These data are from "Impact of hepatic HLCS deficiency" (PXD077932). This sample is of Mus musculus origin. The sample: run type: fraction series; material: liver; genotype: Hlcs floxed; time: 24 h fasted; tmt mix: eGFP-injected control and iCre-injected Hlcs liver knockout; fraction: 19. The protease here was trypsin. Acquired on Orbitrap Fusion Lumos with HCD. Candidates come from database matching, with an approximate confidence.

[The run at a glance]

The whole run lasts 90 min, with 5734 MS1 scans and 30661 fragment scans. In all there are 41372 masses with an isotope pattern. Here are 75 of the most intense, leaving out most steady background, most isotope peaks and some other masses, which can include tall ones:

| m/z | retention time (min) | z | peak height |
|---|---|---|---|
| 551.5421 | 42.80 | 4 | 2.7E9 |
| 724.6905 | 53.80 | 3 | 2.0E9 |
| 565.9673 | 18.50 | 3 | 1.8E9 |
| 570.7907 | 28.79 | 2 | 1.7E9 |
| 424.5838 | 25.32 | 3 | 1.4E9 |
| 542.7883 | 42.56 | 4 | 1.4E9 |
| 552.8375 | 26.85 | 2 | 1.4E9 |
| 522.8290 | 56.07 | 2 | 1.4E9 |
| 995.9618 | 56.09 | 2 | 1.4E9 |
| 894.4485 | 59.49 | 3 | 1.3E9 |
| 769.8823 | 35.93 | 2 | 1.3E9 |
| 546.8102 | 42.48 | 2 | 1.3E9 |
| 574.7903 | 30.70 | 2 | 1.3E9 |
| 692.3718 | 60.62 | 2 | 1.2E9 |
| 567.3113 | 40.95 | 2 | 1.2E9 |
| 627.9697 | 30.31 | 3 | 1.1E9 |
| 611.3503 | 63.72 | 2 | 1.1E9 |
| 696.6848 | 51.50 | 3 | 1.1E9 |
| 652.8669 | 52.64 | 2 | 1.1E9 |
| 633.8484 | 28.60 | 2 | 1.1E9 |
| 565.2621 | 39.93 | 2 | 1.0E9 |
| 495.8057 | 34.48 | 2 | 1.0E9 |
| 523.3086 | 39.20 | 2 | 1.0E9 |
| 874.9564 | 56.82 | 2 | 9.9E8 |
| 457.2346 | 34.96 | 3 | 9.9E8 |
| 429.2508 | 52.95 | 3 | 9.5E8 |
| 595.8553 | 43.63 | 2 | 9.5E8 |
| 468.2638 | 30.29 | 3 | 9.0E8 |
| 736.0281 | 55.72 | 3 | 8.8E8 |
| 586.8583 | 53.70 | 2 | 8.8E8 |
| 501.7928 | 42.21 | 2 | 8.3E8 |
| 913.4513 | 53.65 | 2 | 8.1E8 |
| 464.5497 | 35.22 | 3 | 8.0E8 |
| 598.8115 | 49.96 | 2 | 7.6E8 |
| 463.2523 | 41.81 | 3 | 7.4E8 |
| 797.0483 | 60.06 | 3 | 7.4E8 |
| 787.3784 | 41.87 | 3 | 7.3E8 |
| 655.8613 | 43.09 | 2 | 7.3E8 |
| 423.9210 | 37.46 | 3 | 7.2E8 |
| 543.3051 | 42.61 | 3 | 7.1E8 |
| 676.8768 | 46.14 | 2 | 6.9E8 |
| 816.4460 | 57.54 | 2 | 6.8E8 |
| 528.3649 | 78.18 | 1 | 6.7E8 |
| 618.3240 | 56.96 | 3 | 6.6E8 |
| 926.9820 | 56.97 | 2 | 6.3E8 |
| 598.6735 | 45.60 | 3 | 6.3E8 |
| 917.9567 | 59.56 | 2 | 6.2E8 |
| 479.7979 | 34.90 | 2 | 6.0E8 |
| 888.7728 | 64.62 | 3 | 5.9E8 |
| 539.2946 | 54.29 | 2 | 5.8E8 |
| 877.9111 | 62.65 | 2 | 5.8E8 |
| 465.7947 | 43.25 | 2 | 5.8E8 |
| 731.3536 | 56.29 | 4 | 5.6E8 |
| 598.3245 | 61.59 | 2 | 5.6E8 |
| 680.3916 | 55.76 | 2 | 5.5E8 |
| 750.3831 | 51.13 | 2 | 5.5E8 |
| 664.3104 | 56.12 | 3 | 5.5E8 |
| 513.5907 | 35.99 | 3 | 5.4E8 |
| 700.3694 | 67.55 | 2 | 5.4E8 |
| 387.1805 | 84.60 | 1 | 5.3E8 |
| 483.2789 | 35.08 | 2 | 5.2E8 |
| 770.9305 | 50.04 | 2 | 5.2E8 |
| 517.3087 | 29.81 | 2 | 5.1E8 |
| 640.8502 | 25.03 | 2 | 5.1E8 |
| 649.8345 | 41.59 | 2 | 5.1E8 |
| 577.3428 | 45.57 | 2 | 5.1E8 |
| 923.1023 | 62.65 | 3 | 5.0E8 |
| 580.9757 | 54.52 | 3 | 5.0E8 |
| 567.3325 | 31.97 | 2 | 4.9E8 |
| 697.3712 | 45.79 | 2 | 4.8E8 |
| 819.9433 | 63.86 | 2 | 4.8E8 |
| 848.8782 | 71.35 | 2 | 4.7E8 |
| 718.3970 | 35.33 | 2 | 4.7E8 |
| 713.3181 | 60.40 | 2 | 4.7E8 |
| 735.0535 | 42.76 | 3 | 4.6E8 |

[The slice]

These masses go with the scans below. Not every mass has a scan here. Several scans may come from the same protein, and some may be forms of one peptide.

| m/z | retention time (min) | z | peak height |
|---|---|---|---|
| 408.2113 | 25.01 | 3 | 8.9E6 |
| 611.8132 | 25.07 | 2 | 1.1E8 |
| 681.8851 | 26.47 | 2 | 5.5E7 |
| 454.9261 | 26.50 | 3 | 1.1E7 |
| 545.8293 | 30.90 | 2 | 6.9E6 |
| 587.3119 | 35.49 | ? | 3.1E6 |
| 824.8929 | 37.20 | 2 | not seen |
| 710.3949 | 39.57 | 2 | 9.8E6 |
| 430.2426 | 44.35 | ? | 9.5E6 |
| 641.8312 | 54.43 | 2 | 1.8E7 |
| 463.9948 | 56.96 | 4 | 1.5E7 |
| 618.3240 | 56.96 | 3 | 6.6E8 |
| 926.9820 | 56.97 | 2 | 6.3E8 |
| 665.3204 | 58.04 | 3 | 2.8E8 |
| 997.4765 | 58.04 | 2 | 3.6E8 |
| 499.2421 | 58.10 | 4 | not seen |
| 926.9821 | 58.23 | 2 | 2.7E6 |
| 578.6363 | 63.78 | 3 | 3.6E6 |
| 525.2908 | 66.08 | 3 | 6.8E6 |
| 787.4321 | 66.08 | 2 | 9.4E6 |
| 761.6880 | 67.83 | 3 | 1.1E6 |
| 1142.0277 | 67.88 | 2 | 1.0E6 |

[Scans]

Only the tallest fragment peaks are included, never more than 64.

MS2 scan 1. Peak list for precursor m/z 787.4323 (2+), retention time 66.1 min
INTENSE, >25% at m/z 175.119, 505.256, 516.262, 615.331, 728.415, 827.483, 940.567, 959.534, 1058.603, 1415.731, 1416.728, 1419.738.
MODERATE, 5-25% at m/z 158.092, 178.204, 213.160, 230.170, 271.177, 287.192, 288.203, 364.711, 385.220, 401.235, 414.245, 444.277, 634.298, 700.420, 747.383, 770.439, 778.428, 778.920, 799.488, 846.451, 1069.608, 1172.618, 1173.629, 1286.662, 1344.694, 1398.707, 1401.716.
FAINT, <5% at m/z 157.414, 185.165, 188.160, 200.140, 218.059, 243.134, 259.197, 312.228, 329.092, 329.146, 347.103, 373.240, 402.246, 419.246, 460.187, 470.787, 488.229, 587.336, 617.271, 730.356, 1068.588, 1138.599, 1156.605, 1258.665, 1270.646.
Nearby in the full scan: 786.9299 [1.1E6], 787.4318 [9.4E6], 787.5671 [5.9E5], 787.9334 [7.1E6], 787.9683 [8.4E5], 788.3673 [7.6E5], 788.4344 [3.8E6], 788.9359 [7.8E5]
Leading candidate: [TMT6plex]-GNDVLVIECNLR, probability 0.99
Source protein: Carbamoyl-phosphate synthase [ammonia], mitochondrial (Cps1, Q8C196)
Peak labels:
516.262: b3
728.415: b5
827.483: b6
1058.603: y9
615.331: b4
959.534: y8
175.119: y1
505.256: y4
940.567: b7
230.170: tag ion
846.451: y7
747.383: y6
1069.608: b8
778.920: precursor-17^2
1173.629: y10
1286.662: b10
778.428: precursor-18^2
799.488: a6
700.420: a5
401.235: b2
634.298: y5
287.192: b1
288.203: y2
385.220: y3-17
1172.618: b9
271.177: y2-17
158.092: y1-17
213.160: int(VL)
1270.646: y11-17
402.246: y3
373.240: a2
243.134: int(IE)
488.229: y4-17
1258.665: a10
587.336: a4
460.187: int(IECN)
218.059: int(CN)
185.165: int(VL-28)
259.197: a1
347.103: int(ECN)
1156.605: y10-17
329.092: int(ECN-18)
730.356: y6-17
617.271: y5-17
329.146: int(NDV)
312.228: int(VLV)

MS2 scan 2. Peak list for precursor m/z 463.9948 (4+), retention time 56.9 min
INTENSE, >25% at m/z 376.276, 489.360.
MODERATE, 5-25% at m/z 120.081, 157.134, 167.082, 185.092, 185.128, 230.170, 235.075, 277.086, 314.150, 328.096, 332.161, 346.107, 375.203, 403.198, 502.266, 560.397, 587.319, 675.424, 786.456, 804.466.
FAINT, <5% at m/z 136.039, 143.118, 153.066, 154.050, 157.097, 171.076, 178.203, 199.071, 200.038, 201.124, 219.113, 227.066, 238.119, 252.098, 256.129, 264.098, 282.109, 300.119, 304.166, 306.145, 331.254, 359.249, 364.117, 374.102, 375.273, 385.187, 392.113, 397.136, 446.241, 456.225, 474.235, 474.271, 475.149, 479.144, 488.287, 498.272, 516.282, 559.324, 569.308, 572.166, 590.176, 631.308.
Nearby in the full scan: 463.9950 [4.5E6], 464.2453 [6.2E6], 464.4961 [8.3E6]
Leading candidate: IAPSFAVESM[Oxidation]EDALK[TMT6plex], probability 0.99
Source protein: Carbamoyl-phosphate synthase [ammonia], mitochondrial (Cps1, Q8C196)
Peak labels:
376.276: y1
489.360: y2
560.397: y3
403.198: int(APSF)
314.150: int(PSF-18)
332.161: int(PSF)
120.081: F immonium
675.424: y4
230.170: tag ion
185.092: int(PS)
804.466: y5
157.134: a2
167.082: int(PS-18)
346.107: int(ESM[Oxidation]-18)
502.266: int(PSFAV)
235.075: int(SM[Oxidation])
587.319: b6
185.128: b2
277.086: int(M[Oxidation]E)
786.456: y5-18
364.117: int(ESM[Oxidation])
559.324: a6
392.113: int(M[Oxidation]ED)
498.272: b5-18
516.282: b5
157.097: int(PS-28)
479.144: int(SM[Oxidation]ED)
374.102: int(M[Oxidation]ED-18)
631.308: int(PSFAVE)
488.287: a5
238.119: int(APS-18)
256.129: int(APS)
306.145: int(SFA)
569.308: b6-18
359.249: y1-17
219.113: int(FA)

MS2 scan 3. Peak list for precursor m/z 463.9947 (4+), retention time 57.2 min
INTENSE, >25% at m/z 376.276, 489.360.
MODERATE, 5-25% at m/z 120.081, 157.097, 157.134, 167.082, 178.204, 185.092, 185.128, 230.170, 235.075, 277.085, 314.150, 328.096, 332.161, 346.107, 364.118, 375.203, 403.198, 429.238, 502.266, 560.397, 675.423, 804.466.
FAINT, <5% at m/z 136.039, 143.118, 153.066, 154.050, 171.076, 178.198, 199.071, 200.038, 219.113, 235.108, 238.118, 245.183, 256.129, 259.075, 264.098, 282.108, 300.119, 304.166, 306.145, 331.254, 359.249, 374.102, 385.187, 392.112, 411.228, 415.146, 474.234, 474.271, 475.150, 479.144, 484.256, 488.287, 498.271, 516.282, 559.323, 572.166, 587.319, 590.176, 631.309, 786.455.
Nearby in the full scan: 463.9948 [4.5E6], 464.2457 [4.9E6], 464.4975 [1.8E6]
Same precursor as scan 2 and at about the same time. Shared peaks include scan 2's b2, b5, b6, y1, y2, y3, y4 and y5.
Leading candidate: IAPSFAVESM[Oxidation]EDALK[TMT6plex], probability 0.99
Source protein: Carbamoyl-phosphate synthase [ammonia], mitochondrial (Cps1, Q8C196)
Peak labels:
376.276: y1
489.360: y2
403.198: int(APSF)
560.397: y3
314.150: int(PSF-18)
120.081: F immonium
230.170: tag ion
332.161: int(PSF)
185.092: int(PS)
157.134: a2
675.423: y4
167.082: int(PS-18)
235.075: int(SM[Oxidation])
804.466: y5
502.266: int(PSFAV)
185.128: b2
346.107: int(ESM[Oxidation]-18)
157.097: int(PS-28)
277.085: int(M[Oxidation]E)
364.118: int(ESM[Oxidation])
516.282: b5
392.112: int(M[Oxidation]ED)
587.319: b6
786.455: y5-18
559.323: a6
479.144: int(SM[Oxidation]ED)
498.271: b5-18
306.145: int(SFA)
488.287: a5
256.129: int(APS)
359.249: y1-17
374.102: int(M[Oxidation]ED-18)
259.075: int(M[Oxidation]E-18)
245.183: y2^2
219.113: int(FA)
238.118: int(APS-18)
631.309: int(PSFAVE)
235.108: int(SF)

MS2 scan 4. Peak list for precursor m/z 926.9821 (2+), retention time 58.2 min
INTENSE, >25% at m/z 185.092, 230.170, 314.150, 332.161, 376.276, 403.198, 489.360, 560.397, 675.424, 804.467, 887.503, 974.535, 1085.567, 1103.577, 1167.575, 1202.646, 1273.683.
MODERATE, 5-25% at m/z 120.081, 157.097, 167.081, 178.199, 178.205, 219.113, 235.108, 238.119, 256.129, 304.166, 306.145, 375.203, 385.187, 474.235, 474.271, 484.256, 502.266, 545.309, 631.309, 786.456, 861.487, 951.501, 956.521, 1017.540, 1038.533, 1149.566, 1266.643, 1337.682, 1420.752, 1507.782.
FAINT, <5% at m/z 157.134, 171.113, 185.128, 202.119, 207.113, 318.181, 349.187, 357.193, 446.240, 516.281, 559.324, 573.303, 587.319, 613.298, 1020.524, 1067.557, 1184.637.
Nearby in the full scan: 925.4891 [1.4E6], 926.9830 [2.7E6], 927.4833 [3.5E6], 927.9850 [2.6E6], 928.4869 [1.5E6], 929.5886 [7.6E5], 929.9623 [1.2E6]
Same neutral mass as scan 3, in a different charge state. Shared peaks include scan 3's b2, b5, b6, y1, y2, y3, y4 and y5.
Leading candidate: IAPSFAVESM[Oxidation]EDALK[TMT6plex], probability 0.99
Source protein: Carbamoyl-phosphate synthase [ammonia], mitochondrial (Cps1, Q8C196)
Peak labels:
1103.577: y8-64
974.535: y7-64
560.397: y3
403.198: int(APSF)
376.276: y1
1202.646: y9-64
332.161: int(PSF)
314.150: int(PSF-18)
1273.683: y10-64
675.424: y4
804.467: y5
489.360: y2
887.503: y6-64
1167.575: y8
230.170: tag ion
1038.533: y7
120.081: F immonium
502.266: int(PSFAV)
1266.643: y9
306.145: int(SFA)
1149.566: y8-18
1420.752: y11-64
1337.682: y10
951.501: y6
786.456: y5-18
1507.782: y12-64
256.129: int(APS)
238.119: int(APS-18)
631.309: int(PSFAVE)
157.134: a2
1020.524: y7-18
516.281: b5
185.128: b2
559.324: a6
318.181: int(FAV)
587.319: b6

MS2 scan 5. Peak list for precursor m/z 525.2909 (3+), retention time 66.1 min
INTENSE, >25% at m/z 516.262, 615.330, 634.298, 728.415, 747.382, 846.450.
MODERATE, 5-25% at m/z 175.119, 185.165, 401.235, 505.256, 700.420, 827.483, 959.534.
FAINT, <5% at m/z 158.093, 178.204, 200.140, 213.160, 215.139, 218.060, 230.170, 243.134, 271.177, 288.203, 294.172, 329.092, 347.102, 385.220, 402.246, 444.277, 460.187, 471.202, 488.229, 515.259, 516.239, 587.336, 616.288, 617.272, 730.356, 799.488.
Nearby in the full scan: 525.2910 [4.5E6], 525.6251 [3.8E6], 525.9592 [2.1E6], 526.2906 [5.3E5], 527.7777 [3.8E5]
The same neutral mass as scan 1, in a different charge state and at about the same time. The peaks in common include that scan's y1, y2, y3, y4, y5, y6, y7 and y8.
Leading candidate: [TMT6plex]-GNDVLVIECNLR, probability 0.99
Source protein: Carbamoyl-phosphate synthase [ammonia], mitochondrial (Cps1, Q8C196)
Peak labels:
516.262: b3
615.330: b4
728.415: b5
747.382: y6
634.298: y5
846.450: y7
505.256: y4
827.483: b6
959.534: y8
700.420: a5
185.165: int(VL-28)
175.119: y1
401.235: b2
587.336: a4
616.288: y5-18
243.134: int(IE)
271.177: y2-17
347.102: int(ECN)
213.160: int(VL)
460.187: int(IECN)
488.229: y4-17
385.220: y3-17
215.139: int(IE-28)
799.488: a6
329.092: int(ECN-18)
218.060: int(CN)
158.093: y1-17
288.203: y2
617.272: y5-17
402.246: y3
730.356: y6-17
230.170: tag ion

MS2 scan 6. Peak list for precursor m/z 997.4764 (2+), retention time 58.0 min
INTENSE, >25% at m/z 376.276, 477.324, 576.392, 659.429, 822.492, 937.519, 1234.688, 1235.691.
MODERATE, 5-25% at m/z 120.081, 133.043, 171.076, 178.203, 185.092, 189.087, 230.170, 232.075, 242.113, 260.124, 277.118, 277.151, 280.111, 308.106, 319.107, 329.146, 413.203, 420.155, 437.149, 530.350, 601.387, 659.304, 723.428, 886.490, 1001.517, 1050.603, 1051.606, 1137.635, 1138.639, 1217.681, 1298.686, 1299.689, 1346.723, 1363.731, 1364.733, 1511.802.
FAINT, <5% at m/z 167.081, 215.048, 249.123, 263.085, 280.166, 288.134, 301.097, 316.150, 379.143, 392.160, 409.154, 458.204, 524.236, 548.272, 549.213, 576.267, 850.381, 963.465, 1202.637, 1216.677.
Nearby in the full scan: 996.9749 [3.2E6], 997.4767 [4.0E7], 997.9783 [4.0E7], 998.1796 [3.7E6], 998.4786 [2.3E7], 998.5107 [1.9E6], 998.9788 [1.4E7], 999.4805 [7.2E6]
Leading candidate: TSAC[Carbamidomethyl]FEPSLDYM[Oxidation]VTK[TMT6plex], probability 0.99
Source protein: Carbamoyl-phosphate synthase [ammonia], mitochondrial (Cps1, Q8C196)
Peak labels:
1234.688: y9-64
477.324: y2
822.492: y5-64
376.276: y1
576.392: y3
659.429: y4-64
937.519: y6-64
242.113: b3-18
230.170: tag ion
133.043: C(cam) immonium
413.203: int(PSLD)
120.081: F immonium
171.076: b2-18
1138.639: y8-64 13C
437.149: int(C[Carbamidomethyl]FE)
1298.686: y9
886.490: y5
1001.517: y6
723.428: y4
1137.635: y8-64
1051.606: y7-64 13C
1050.603: y7-64
189.087: b2
420.155: b4
319.107: int(SAC[Carbamidomethyl])
1363.731: y10-64
260.124: b3
316.150: int(SLD)
392.160: a4
301.097: int(SAC[Carbamidomethyl]-18)
379.143: int(AC[Carbamidomethyl]F)
576.267: int(PSLDY)
549.213: b5-18

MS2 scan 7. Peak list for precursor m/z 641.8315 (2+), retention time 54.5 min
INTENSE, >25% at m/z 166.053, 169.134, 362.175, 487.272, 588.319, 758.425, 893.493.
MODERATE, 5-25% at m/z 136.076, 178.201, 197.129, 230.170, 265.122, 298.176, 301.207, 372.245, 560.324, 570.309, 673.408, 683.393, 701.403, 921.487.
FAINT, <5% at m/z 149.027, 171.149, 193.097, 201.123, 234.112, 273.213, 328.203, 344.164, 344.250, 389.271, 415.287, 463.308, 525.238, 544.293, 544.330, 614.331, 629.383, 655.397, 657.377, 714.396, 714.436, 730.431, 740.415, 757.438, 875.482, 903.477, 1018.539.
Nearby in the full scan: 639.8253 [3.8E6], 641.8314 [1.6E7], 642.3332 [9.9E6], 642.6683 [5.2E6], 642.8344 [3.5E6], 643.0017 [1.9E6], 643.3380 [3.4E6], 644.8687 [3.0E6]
Leading candidate: [TMT6plex]-AADTIGYPVM[Oxidation], probability 0.99
Source protein: Carbamoyl-phosphate synthase [ammonia], mitochondrial (Cps1, Q8C196)
Peak labels:
758.425: b6
588.319: b4
487.272: b3
166.053: y1
362.175: y3
169.134: int(PV-28)
893.493: a7
701.403: b5
136.076: Y immonium
197.129: int(PV)
921.487: b7
265.122: y2
673.408: a5
301.207: b1
230.170: tag ion
298.176: y3-64
372.245: b2
683.393: b5-18
570.309: b4-18
560.324: a4
740.415: b6-18
273.213: a1
201.123: y2-64
344.250: a2
730.431: a6
1018.539: b8
903.477: b7-18
525.238: y4
344.164: y3-18

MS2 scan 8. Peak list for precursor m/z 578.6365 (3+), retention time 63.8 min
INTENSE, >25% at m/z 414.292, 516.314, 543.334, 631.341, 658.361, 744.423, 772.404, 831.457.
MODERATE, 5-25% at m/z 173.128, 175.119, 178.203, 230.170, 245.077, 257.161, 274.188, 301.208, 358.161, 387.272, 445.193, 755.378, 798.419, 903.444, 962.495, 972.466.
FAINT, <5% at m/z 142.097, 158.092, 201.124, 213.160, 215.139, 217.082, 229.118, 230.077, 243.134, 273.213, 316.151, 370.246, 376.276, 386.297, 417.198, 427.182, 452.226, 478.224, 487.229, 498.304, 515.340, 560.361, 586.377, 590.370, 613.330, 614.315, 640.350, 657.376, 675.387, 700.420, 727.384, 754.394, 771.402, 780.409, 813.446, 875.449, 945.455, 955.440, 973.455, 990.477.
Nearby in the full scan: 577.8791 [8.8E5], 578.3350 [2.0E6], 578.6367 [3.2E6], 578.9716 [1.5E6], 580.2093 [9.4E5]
Leading candidate: [TMT6plex]-ALEN[Deamidated]NMSLDEIVR, probability 0.80 or [TMT6plex]-ALENN[Deamidated]MSLDEIVR, probability 0.15
Localization is not certain.
Source protein: Carbamoyl-phosphate synthase [ammonia], mitochondrial (Cps1, Q8C196)
Peak labels, taking the likeliest candidate:
772.404: b5
831.457: y7
658.361: b4
631.341: y5
744.423: y6
516.314: y4
543.334: b3
414.292: b2
175.119: y1
301.208: b1
387.272: y3
358.161: int(LEN[Deamidated])
972.466: b7-18
245.077: int(EN[Deamidated])
173.128: int(SL-28)
962.495: y8
257.161: y2-17
755.378: b5-17
230.170: tag ion
274.188: y2
903.444: b6
445.193: int(SLDE)
515.340: a3
386.297: a2
973.455: b7-17
273.213: a1
498.304: y4-18
990.477: b7
754.394: b5-18
640.350: b4-18
316.151: int(SLD)
201.124: int(SL)
158.092: y1-17
813.446: y7-18
875.449: a6
230.077: int(N[Deamidated]N)
229.118: int(LD)
614.315: y5-17
243.134: int(LE)
370.246: y3-17
613.330: y5-18
217.082: int(EN[Deamidated]-28)
215.139: int(LE-28)
213.160: int(IV)

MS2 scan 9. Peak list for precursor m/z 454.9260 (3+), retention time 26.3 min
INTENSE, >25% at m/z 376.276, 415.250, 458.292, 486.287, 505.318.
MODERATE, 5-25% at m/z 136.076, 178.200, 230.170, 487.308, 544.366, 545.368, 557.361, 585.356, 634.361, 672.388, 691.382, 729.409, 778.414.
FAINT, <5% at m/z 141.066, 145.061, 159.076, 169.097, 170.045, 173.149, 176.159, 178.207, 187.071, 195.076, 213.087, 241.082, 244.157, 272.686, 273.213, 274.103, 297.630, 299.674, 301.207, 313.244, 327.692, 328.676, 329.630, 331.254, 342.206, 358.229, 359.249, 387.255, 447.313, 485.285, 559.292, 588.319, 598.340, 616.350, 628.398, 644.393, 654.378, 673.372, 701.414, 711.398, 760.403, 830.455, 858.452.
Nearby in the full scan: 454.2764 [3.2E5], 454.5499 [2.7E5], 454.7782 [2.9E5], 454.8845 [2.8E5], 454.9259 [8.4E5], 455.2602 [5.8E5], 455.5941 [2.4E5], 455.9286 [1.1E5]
Leading candidate: [TMT6plex]-AGGAVSGEEK[TMT6plex], probability 0.99
Source protein: Acylamino-acid-releasing enzyme (Apeh, Q8R146)
Peak labels:
486.287: b4
376.276: y1
458.292: a4
505.318: y2
415.250: b3
585.356: b5
230.170: tag ion
557.361: a5
691.382: y4
778.414: y5
487.308: y2-18
634.361: y3
672.388: b6
729.409: b7
159.076: int(GE-28)
187.071: int(GE)
145.061: int(SG)
244.157: y2-18^2
301.207: b1
616.350: y3-18
358.229: b2
760.403: y5-18
273.213: a1
387.255: a3
644.393: a6
274.103: int(SGE)
711.398: b7-18
654.378: b6-18
673.372: y4-18
858.452: b8
830.455: a8
359.249: y1-17
701.414: a7

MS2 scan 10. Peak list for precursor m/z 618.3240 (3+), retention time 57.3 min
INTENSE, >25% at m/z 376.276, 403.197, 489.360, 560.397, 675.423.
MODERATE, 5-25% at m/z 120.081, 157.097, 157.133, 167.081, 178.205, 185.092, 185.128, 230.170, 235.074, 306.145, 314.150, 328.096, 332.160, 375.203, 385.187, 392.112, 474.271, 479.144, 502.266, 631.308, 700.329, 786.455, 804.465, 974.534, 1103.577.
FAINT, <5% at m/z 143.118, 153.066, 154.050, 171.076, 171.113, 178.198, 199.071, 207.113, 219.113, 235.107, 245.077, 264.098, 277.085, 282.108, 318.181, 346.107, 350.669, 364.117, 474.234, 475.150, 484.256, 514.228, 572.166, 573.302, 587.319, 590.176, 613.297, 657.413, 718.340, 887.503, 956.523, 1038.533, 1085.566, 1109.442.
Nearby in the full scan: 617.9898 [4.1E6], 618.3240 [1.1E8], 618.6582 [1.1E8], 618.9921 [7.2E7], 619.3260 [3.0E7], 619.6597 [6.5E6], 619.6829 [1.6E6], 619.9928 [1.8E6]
The same neutral mass as scan 2, at another charge and at about the same time. Recurring here: that scan's b2, b6, y1, y2, y3, y4 and y5.
Leading candidate: IAPSFAVESM[Oxidation]EDALK[TMT6plex], probability 0.99
Source protein: Carbamoyl-phosphate synthase [ammonia], mitochondrial (Cps1, Q8C196)
Peak labels:
376.276: y1
489.360: y2
560.397: y3
403.197: int(APSF)
675.423: y4
804.465: y5
332.160: int(PSF)
314.150: int(PSF-18)
502.266: int(PSFAV)
230.170: tag ion
157.133: a2
786.455: y5-18
185.092: int(PS)
631.308: int(PSFAVE)
1103.577: y8-64
167.081: int(PS-18)
974.534: y7-64
185.128: b2
235.074: int(SM[Oxidation])
157.097: int(PS-28)
306.145: int(SFA)
120.081: F immonium
479.144: int(SM[Oxidation]ED)
392.112: int(M[Oxidation]ED)
346.107: int(ESM[Oxidation]-18)
277.085: int(M[Oxidation]E)
364.117: int(ESM[Oxidation])
219.113: int(FA)
587.319: b6
207.113: int(SF-28)
887.503: y6-64
171.113: int(AV)
657.413: y4-18
235.107: int(SF)
1038.533: y7
143.118: int(AV-28)
318.181: int(FAV)
245.077: int(ED)

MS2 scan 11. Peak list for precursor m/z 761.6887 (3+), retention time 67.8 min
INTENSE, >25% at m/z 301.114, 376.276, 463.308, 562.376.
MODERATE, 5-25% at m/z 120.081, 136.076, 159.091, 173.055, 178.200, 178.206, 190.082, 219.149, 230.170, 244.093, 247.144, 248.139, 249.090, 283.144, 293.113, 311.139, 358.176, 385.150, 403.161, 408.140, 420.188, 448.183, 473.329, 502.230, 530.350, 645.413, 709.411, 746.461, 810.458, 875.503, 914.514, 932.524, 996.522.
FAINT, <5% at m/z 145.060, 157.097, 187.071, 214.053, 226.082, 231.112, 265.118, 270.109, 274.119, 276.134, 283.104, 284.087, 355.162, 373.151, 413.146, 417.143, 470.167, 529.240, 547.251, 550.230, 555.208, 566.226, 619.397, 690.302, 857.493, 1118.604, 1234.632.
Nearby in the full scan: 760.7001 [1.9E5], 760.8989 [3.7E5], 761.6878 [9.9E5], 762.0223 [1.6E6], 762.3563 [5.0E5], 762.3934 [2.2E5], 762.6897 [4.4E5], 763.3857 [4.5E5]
Leading candidate: GDQFVFYEDWGETM[Oxidation]VSK[TMT6plex], probability 0.99
Source protein: Acylamino-acid-releasing enzyme (Apeh, Q8R146)
Peak labels:
463.308: y2
562.376: y3
376.276: y1
301.114: b3
932.524: y7-64
746.461: y5-64
645.413: y4-64
136.076: Y immonium
283.144: int(FY-28)
120.081: F immonium
159.091: W immonium
230.170: tag ion
448.183: b4
173.055: b2
810.458: y5
219.149: int(FV-28)
408.140: int(YED)
996.522: y7
709.411: y4
247.144: int(FV)
311.139: int(FY)
420.188: a4
875.503: y6-64
293.113: int(YE)
244.093: int(DQ)
249.090: int(TM[Oxidation])
248.139: int(QF-28)
1118.604: y8-64
276.134: int(QF)
547.251: b5
373.151: int(WGE)
283.104: b3-18
555.208: int(FYED)
265.118: int(YE-28)
284.087: b3-17
187.071: int(GE)
145.060: a2
529.240: b5-18

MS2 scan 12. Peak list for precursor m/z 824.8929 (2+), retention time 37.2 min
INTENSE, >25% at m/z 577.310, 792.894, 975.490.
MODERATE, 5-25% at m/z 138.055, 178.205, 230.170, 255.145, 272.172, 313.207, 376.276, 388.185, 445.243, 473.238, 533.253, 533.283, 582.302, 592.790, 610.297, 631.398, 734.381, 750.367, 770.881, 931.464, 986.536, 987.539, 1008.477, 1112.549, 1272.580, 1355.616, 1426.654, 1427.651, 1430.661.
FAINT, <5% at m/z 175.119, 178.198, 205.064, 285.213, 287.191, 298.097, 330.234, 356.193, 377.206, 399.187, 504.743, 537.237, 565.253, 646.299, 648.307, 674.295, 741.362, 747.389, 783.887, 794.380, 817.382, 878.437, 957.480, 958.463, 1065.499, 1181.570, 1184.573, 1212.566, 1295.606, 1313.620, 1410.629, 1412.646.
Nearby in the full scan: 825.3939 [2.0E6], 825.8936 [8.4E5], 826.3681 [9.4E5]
Leading candidate: [TMT6plex]-M[Oxidation]C[Carbamidomethyl]HPSVDGFTPR, probability 0.99
Source protein: Carbamoyl-phosphate synthase [ammonia], mitochondrial (Cps1, Q8C196)
Peak labels:
792.894: precursor-64^2
577.310: y5
975.490: y9
610.297: b3-64
1008.477: b7-64
1112.549: y10
230.170: tag ion
255.145: y2-17
473.238: b2-64
272.172: y2
1272.580: y11
175.119: y1
674.295: b3
878.437: y8
1212.566: b9-64
1313.620: b10-64
377.206: b1
537.237: b2
399.187: int(PSVD)
957.480: y9-18
646.299: a3
958.463: y9-17
794.380: b5-64
565.253: b8^2
356.193: y3-17
1065.499: b8-64

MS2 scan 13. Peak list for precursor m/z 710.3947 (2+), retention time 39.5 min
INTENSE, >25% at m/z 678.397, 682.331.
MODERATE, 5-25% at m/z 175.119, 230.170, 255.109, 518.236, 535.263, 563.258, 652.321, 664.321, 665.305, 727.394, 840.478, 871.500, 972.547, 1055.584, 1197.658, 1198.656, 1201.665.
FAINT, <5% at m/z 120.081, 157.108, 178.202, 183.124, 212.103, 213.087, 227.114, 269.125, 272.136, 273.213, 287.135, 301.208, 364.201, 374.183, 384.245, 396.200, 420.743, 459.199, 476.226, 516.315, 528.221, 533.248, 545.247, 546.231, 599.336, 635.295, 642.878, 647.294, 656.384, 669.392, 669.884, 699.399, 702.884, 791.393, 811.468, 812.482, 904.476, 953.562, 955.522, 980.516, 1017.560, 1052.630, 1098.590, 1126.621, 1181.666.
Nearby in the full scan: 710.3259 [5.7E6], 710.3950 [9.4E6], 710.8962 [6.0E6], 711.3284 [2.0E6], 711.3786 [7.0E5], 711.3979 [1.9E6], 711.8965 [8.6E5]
Leading candidate: [TMT6plex]-AM[Oxidation]TNQILVER, probability 0.90
Source protein: Carbamoyl-phosphate synthase [ammonia], mitochondrial (Cps1, Q8C196)
Peak labels:
678.397: precursor-64^2
871.500: y7
727.394: b5-64
175.119: y1
1055.584: y9-64
840.478: b6-64
230.170: tag ion
972.547: y8
953.562: b7-64
273.213: a1
791.393: b5
301.208: b1
1052.630: b8-64
1181.666: b9-64
599.336: b4-64
157.108: y1-18
904.476: b6
1017.560: b7
384.245: b2-64
516.315: y4
955.522: y8-17
287.135: y2-17

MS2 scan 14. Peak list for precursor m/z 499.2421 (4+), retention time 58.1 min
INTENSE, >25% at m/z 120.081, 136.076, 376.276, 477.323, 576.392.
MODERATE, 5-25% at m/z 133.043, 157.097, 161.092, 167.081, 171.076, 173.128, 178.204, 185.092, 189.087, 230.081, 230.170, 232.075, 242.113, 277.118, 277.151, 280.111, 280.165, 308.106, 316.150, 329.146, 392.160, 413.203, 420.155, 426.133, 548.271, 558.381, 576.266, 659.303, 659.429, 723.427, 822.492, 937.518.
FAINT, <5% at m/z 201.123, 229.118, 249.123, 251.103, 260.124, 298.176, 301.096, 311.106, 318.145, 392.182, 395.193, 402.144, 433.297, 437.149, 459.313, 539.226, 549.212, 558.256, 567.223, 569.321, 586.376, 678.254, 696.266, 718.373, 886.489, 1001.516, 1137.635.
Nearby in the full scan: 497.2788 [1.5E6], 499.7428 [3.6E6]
Same neutral mass as scan 6, at another charge and at about the same time. Recurring here: that scan's b3, b4, y1, y2, y3, y4, y5 and y6.
Leading candidate: TSAC[Carbamidomethyl]FEPSLDYM[Oxidation]VTK[TMT6plex], probability 0.99
Source protein: Carbamoyl-phosphate synthase [ammonia], mitochondrial (Cps1, Q8C196)
Peak labels:
477.323: y2
576.392: y3
376.276: y1
120.081: F immonium
136.076: Y immonium
413.203: int(PSLD)
659.429: y4-64
242.113: b3-18
230.170: tag ion
822.492: y5-64
937.518: y6-64
185.092: int(PS)
420.155: b4
133.043: C(cam) immonium
576.266: int(PSLDY)
171.076: b2-18
280.111: int(C[Carbamidomethyl]F-28)
558.381: y3-18
189.087: b2
316.150: int(SLD)
232.075: int(AC[Carbamidomethyl])
723.427: y4
167.081: int(PS-18)
308.106: int(C[Carbamidomethyl]F)
157.097: int(PS-28)
277.118: int(FE)
161.092: a2
392.160: a4
173.128: int(SL-28)
426.133: int(DYM[Oxidation])
280.165: int(PSL-18)
459.313: y2-18
311.106: int(YM[Oxidation])
549.212: b5-18
567.223: b5
437.149: int(C[Carbamidomethyl]FE)
886.489: y5
260.124: b3
678.254: b6-18
402.144: b4-18
539.226: a5
298.176: int(PSL)
249.123: int(FE-28)
392.182: int(LDY)
201.123: int(SL)
1137.635: y8-64
1001.516: y6
696.266: b6
229.118: int(LD)

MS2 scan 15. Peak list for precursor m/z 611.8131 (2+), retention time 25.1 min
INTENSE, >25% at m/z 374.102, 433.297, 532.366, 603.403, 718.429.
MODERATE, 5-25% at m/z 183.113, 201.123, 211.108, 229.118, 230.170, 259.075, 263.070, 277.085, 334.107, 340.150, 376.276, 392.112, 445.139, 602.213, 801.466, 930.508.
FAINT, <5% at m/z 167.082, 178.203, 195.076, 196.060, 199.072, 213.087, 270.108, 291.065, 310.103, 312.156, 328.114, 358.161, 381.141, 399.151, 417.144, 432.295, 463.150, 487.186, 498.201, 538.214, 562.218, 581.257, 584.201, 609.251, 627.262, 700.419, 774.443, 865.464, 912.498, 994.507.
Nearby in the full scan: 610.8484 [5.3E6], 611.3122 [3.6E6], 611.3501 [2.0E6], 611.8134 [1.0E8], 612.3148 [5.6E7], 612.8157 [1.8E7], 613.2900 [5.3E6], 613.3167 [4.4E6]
Leading candidate: EVEM[Oxidation]DAVGK[TMT6plex], probability 0.99
Source protein: Carbamoyl-phosphate synthase [ammonia], mitochondrial (Cps1, Q8C196)
Peak labels:
433.297: y2
532.366: y3
718.429: y5
603.403: y4
374.102: int(EM[Oxidation]D-18)
201.123: a2
259.075: int(EM[Oxidation]-18)
801.466: y6-64
376.276: y1
602.213: b5-18
263.070: int(M[Oxidation]D)
230.170: tag ion
392.112: int(EM[Oxidation]D)
277.085: int(EM[Oxidation])
340.150: b3-18
930.508: y7-64
334.107: int(M[Oxidation]DA)
211.108: b2-18
229.118: b2
487.186: b4-18
865.464: y6
358.161: b3
463.150: int(EM[Oxidation]DA)
627.262: b6-64
994.507: y7
700.419: y5-18

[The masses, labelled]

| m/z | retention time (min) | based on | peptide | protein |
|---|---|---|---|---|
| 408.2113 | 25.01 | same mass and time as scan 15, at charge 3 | EVEM[Oxidation]DAVGK[TMT6plex] | Cps1 |
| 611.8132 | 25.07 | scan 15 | EVEM[Oxidation]DAVGK[TMT6plex] | Cps1 |
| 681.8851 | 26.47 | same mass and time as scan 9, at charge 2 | [TMT6plex]-AGGAVSGEEK[TMT6plex] | Apeh |
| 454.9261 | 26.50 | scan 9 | [TMT6plex]-AGGAVSGEEK[TMT6plex] | Apeh |
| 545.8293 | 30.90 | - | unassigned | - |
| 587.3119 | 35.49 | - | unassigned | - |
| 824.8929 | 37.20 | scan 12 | [TMT6plex]-M[Oxidation]C[Carbamidomethyl]HPSVDGFTPR | Cps1 |
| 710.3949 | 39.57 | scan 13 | [TMT6plex]-AM[Oxidation]TNQILVER | Cps1 |
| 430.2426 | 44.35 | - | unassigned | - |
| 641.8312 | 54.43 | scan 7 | [TMT6plex]-AADTIGYPVM[Oxidation] | Cps1 |
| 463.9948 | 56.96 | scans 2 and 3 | IAPSFAVESM[Oxidation]EDALK[TMT6plex] | Cps1 |
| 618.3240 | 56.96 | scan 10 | IAPSFAVESM[Oxidation]EDALK[TMT6plex] | Cps1 |
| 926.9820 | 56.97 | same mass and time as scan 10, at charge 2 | IAPSFAVESM[Oxidation]EDALK[TMT6plex] | Cps1 |
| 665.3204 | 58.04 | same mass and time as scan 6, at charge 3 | TSAC[Carbamidomethyl]FEPSLDYM[Oxidation]VTK[TMT6plex] | Cps1 |
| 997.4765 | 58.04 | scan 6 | TSAC[Carbamidomethyl]FEPSLDYM[Oxidation]VTK[TMT6plex] | Cps1 |
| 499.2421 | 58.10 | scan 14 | TSAC[Carbamidomethyl]FEPSLDYM[Oxidation]VTK[TMT6plex] | Cps1 |
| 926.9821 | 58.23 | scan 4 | IAPSFAVESM[Oxidation]EDALK[TMT6plex] | Cps1 |
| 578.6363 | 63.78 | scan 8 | [TMT6plex]-ALEN[Deamidated]NMSLDEIVR (site uncertain) | Cps1 |
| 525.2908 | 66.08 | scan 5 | [TMT6plex]-GNDVLVIECNLR | Cps1 |
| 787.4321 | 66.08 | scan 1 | [TMT6plex]-GNDVLVIECNLR | Cps1 |
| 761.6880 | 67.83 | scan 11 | GDQFVFYEDWGETM[Oxidation]VSK[TMT6plex] | Apeh |
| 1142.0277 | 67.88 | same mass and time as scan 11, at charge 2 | GDQFVFYEDWGETM[Oxidation]VSK[TMT6plex] | Apeh |

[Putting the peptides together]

- Scans 1, 2, 3, 4, 5, 6, 7, 8, 10, 12, 13, 14 and 15: 8 peptides of Carbamoyl-phosphate synthase [ammonia], mitochondrial (Cps1, Q8C196). These scans cover residues 561-585, 615-624, 758-772, 815-826, 857-869, 1175-1183 and 1248-1259 of its 1500 residues.
- Scans 9 and 11: 2 peptides of Acylamino-acid-releasing enzyme (Apeh, Q8R146). These scans cover residues 109-118 and 203-219 of its 732 residues.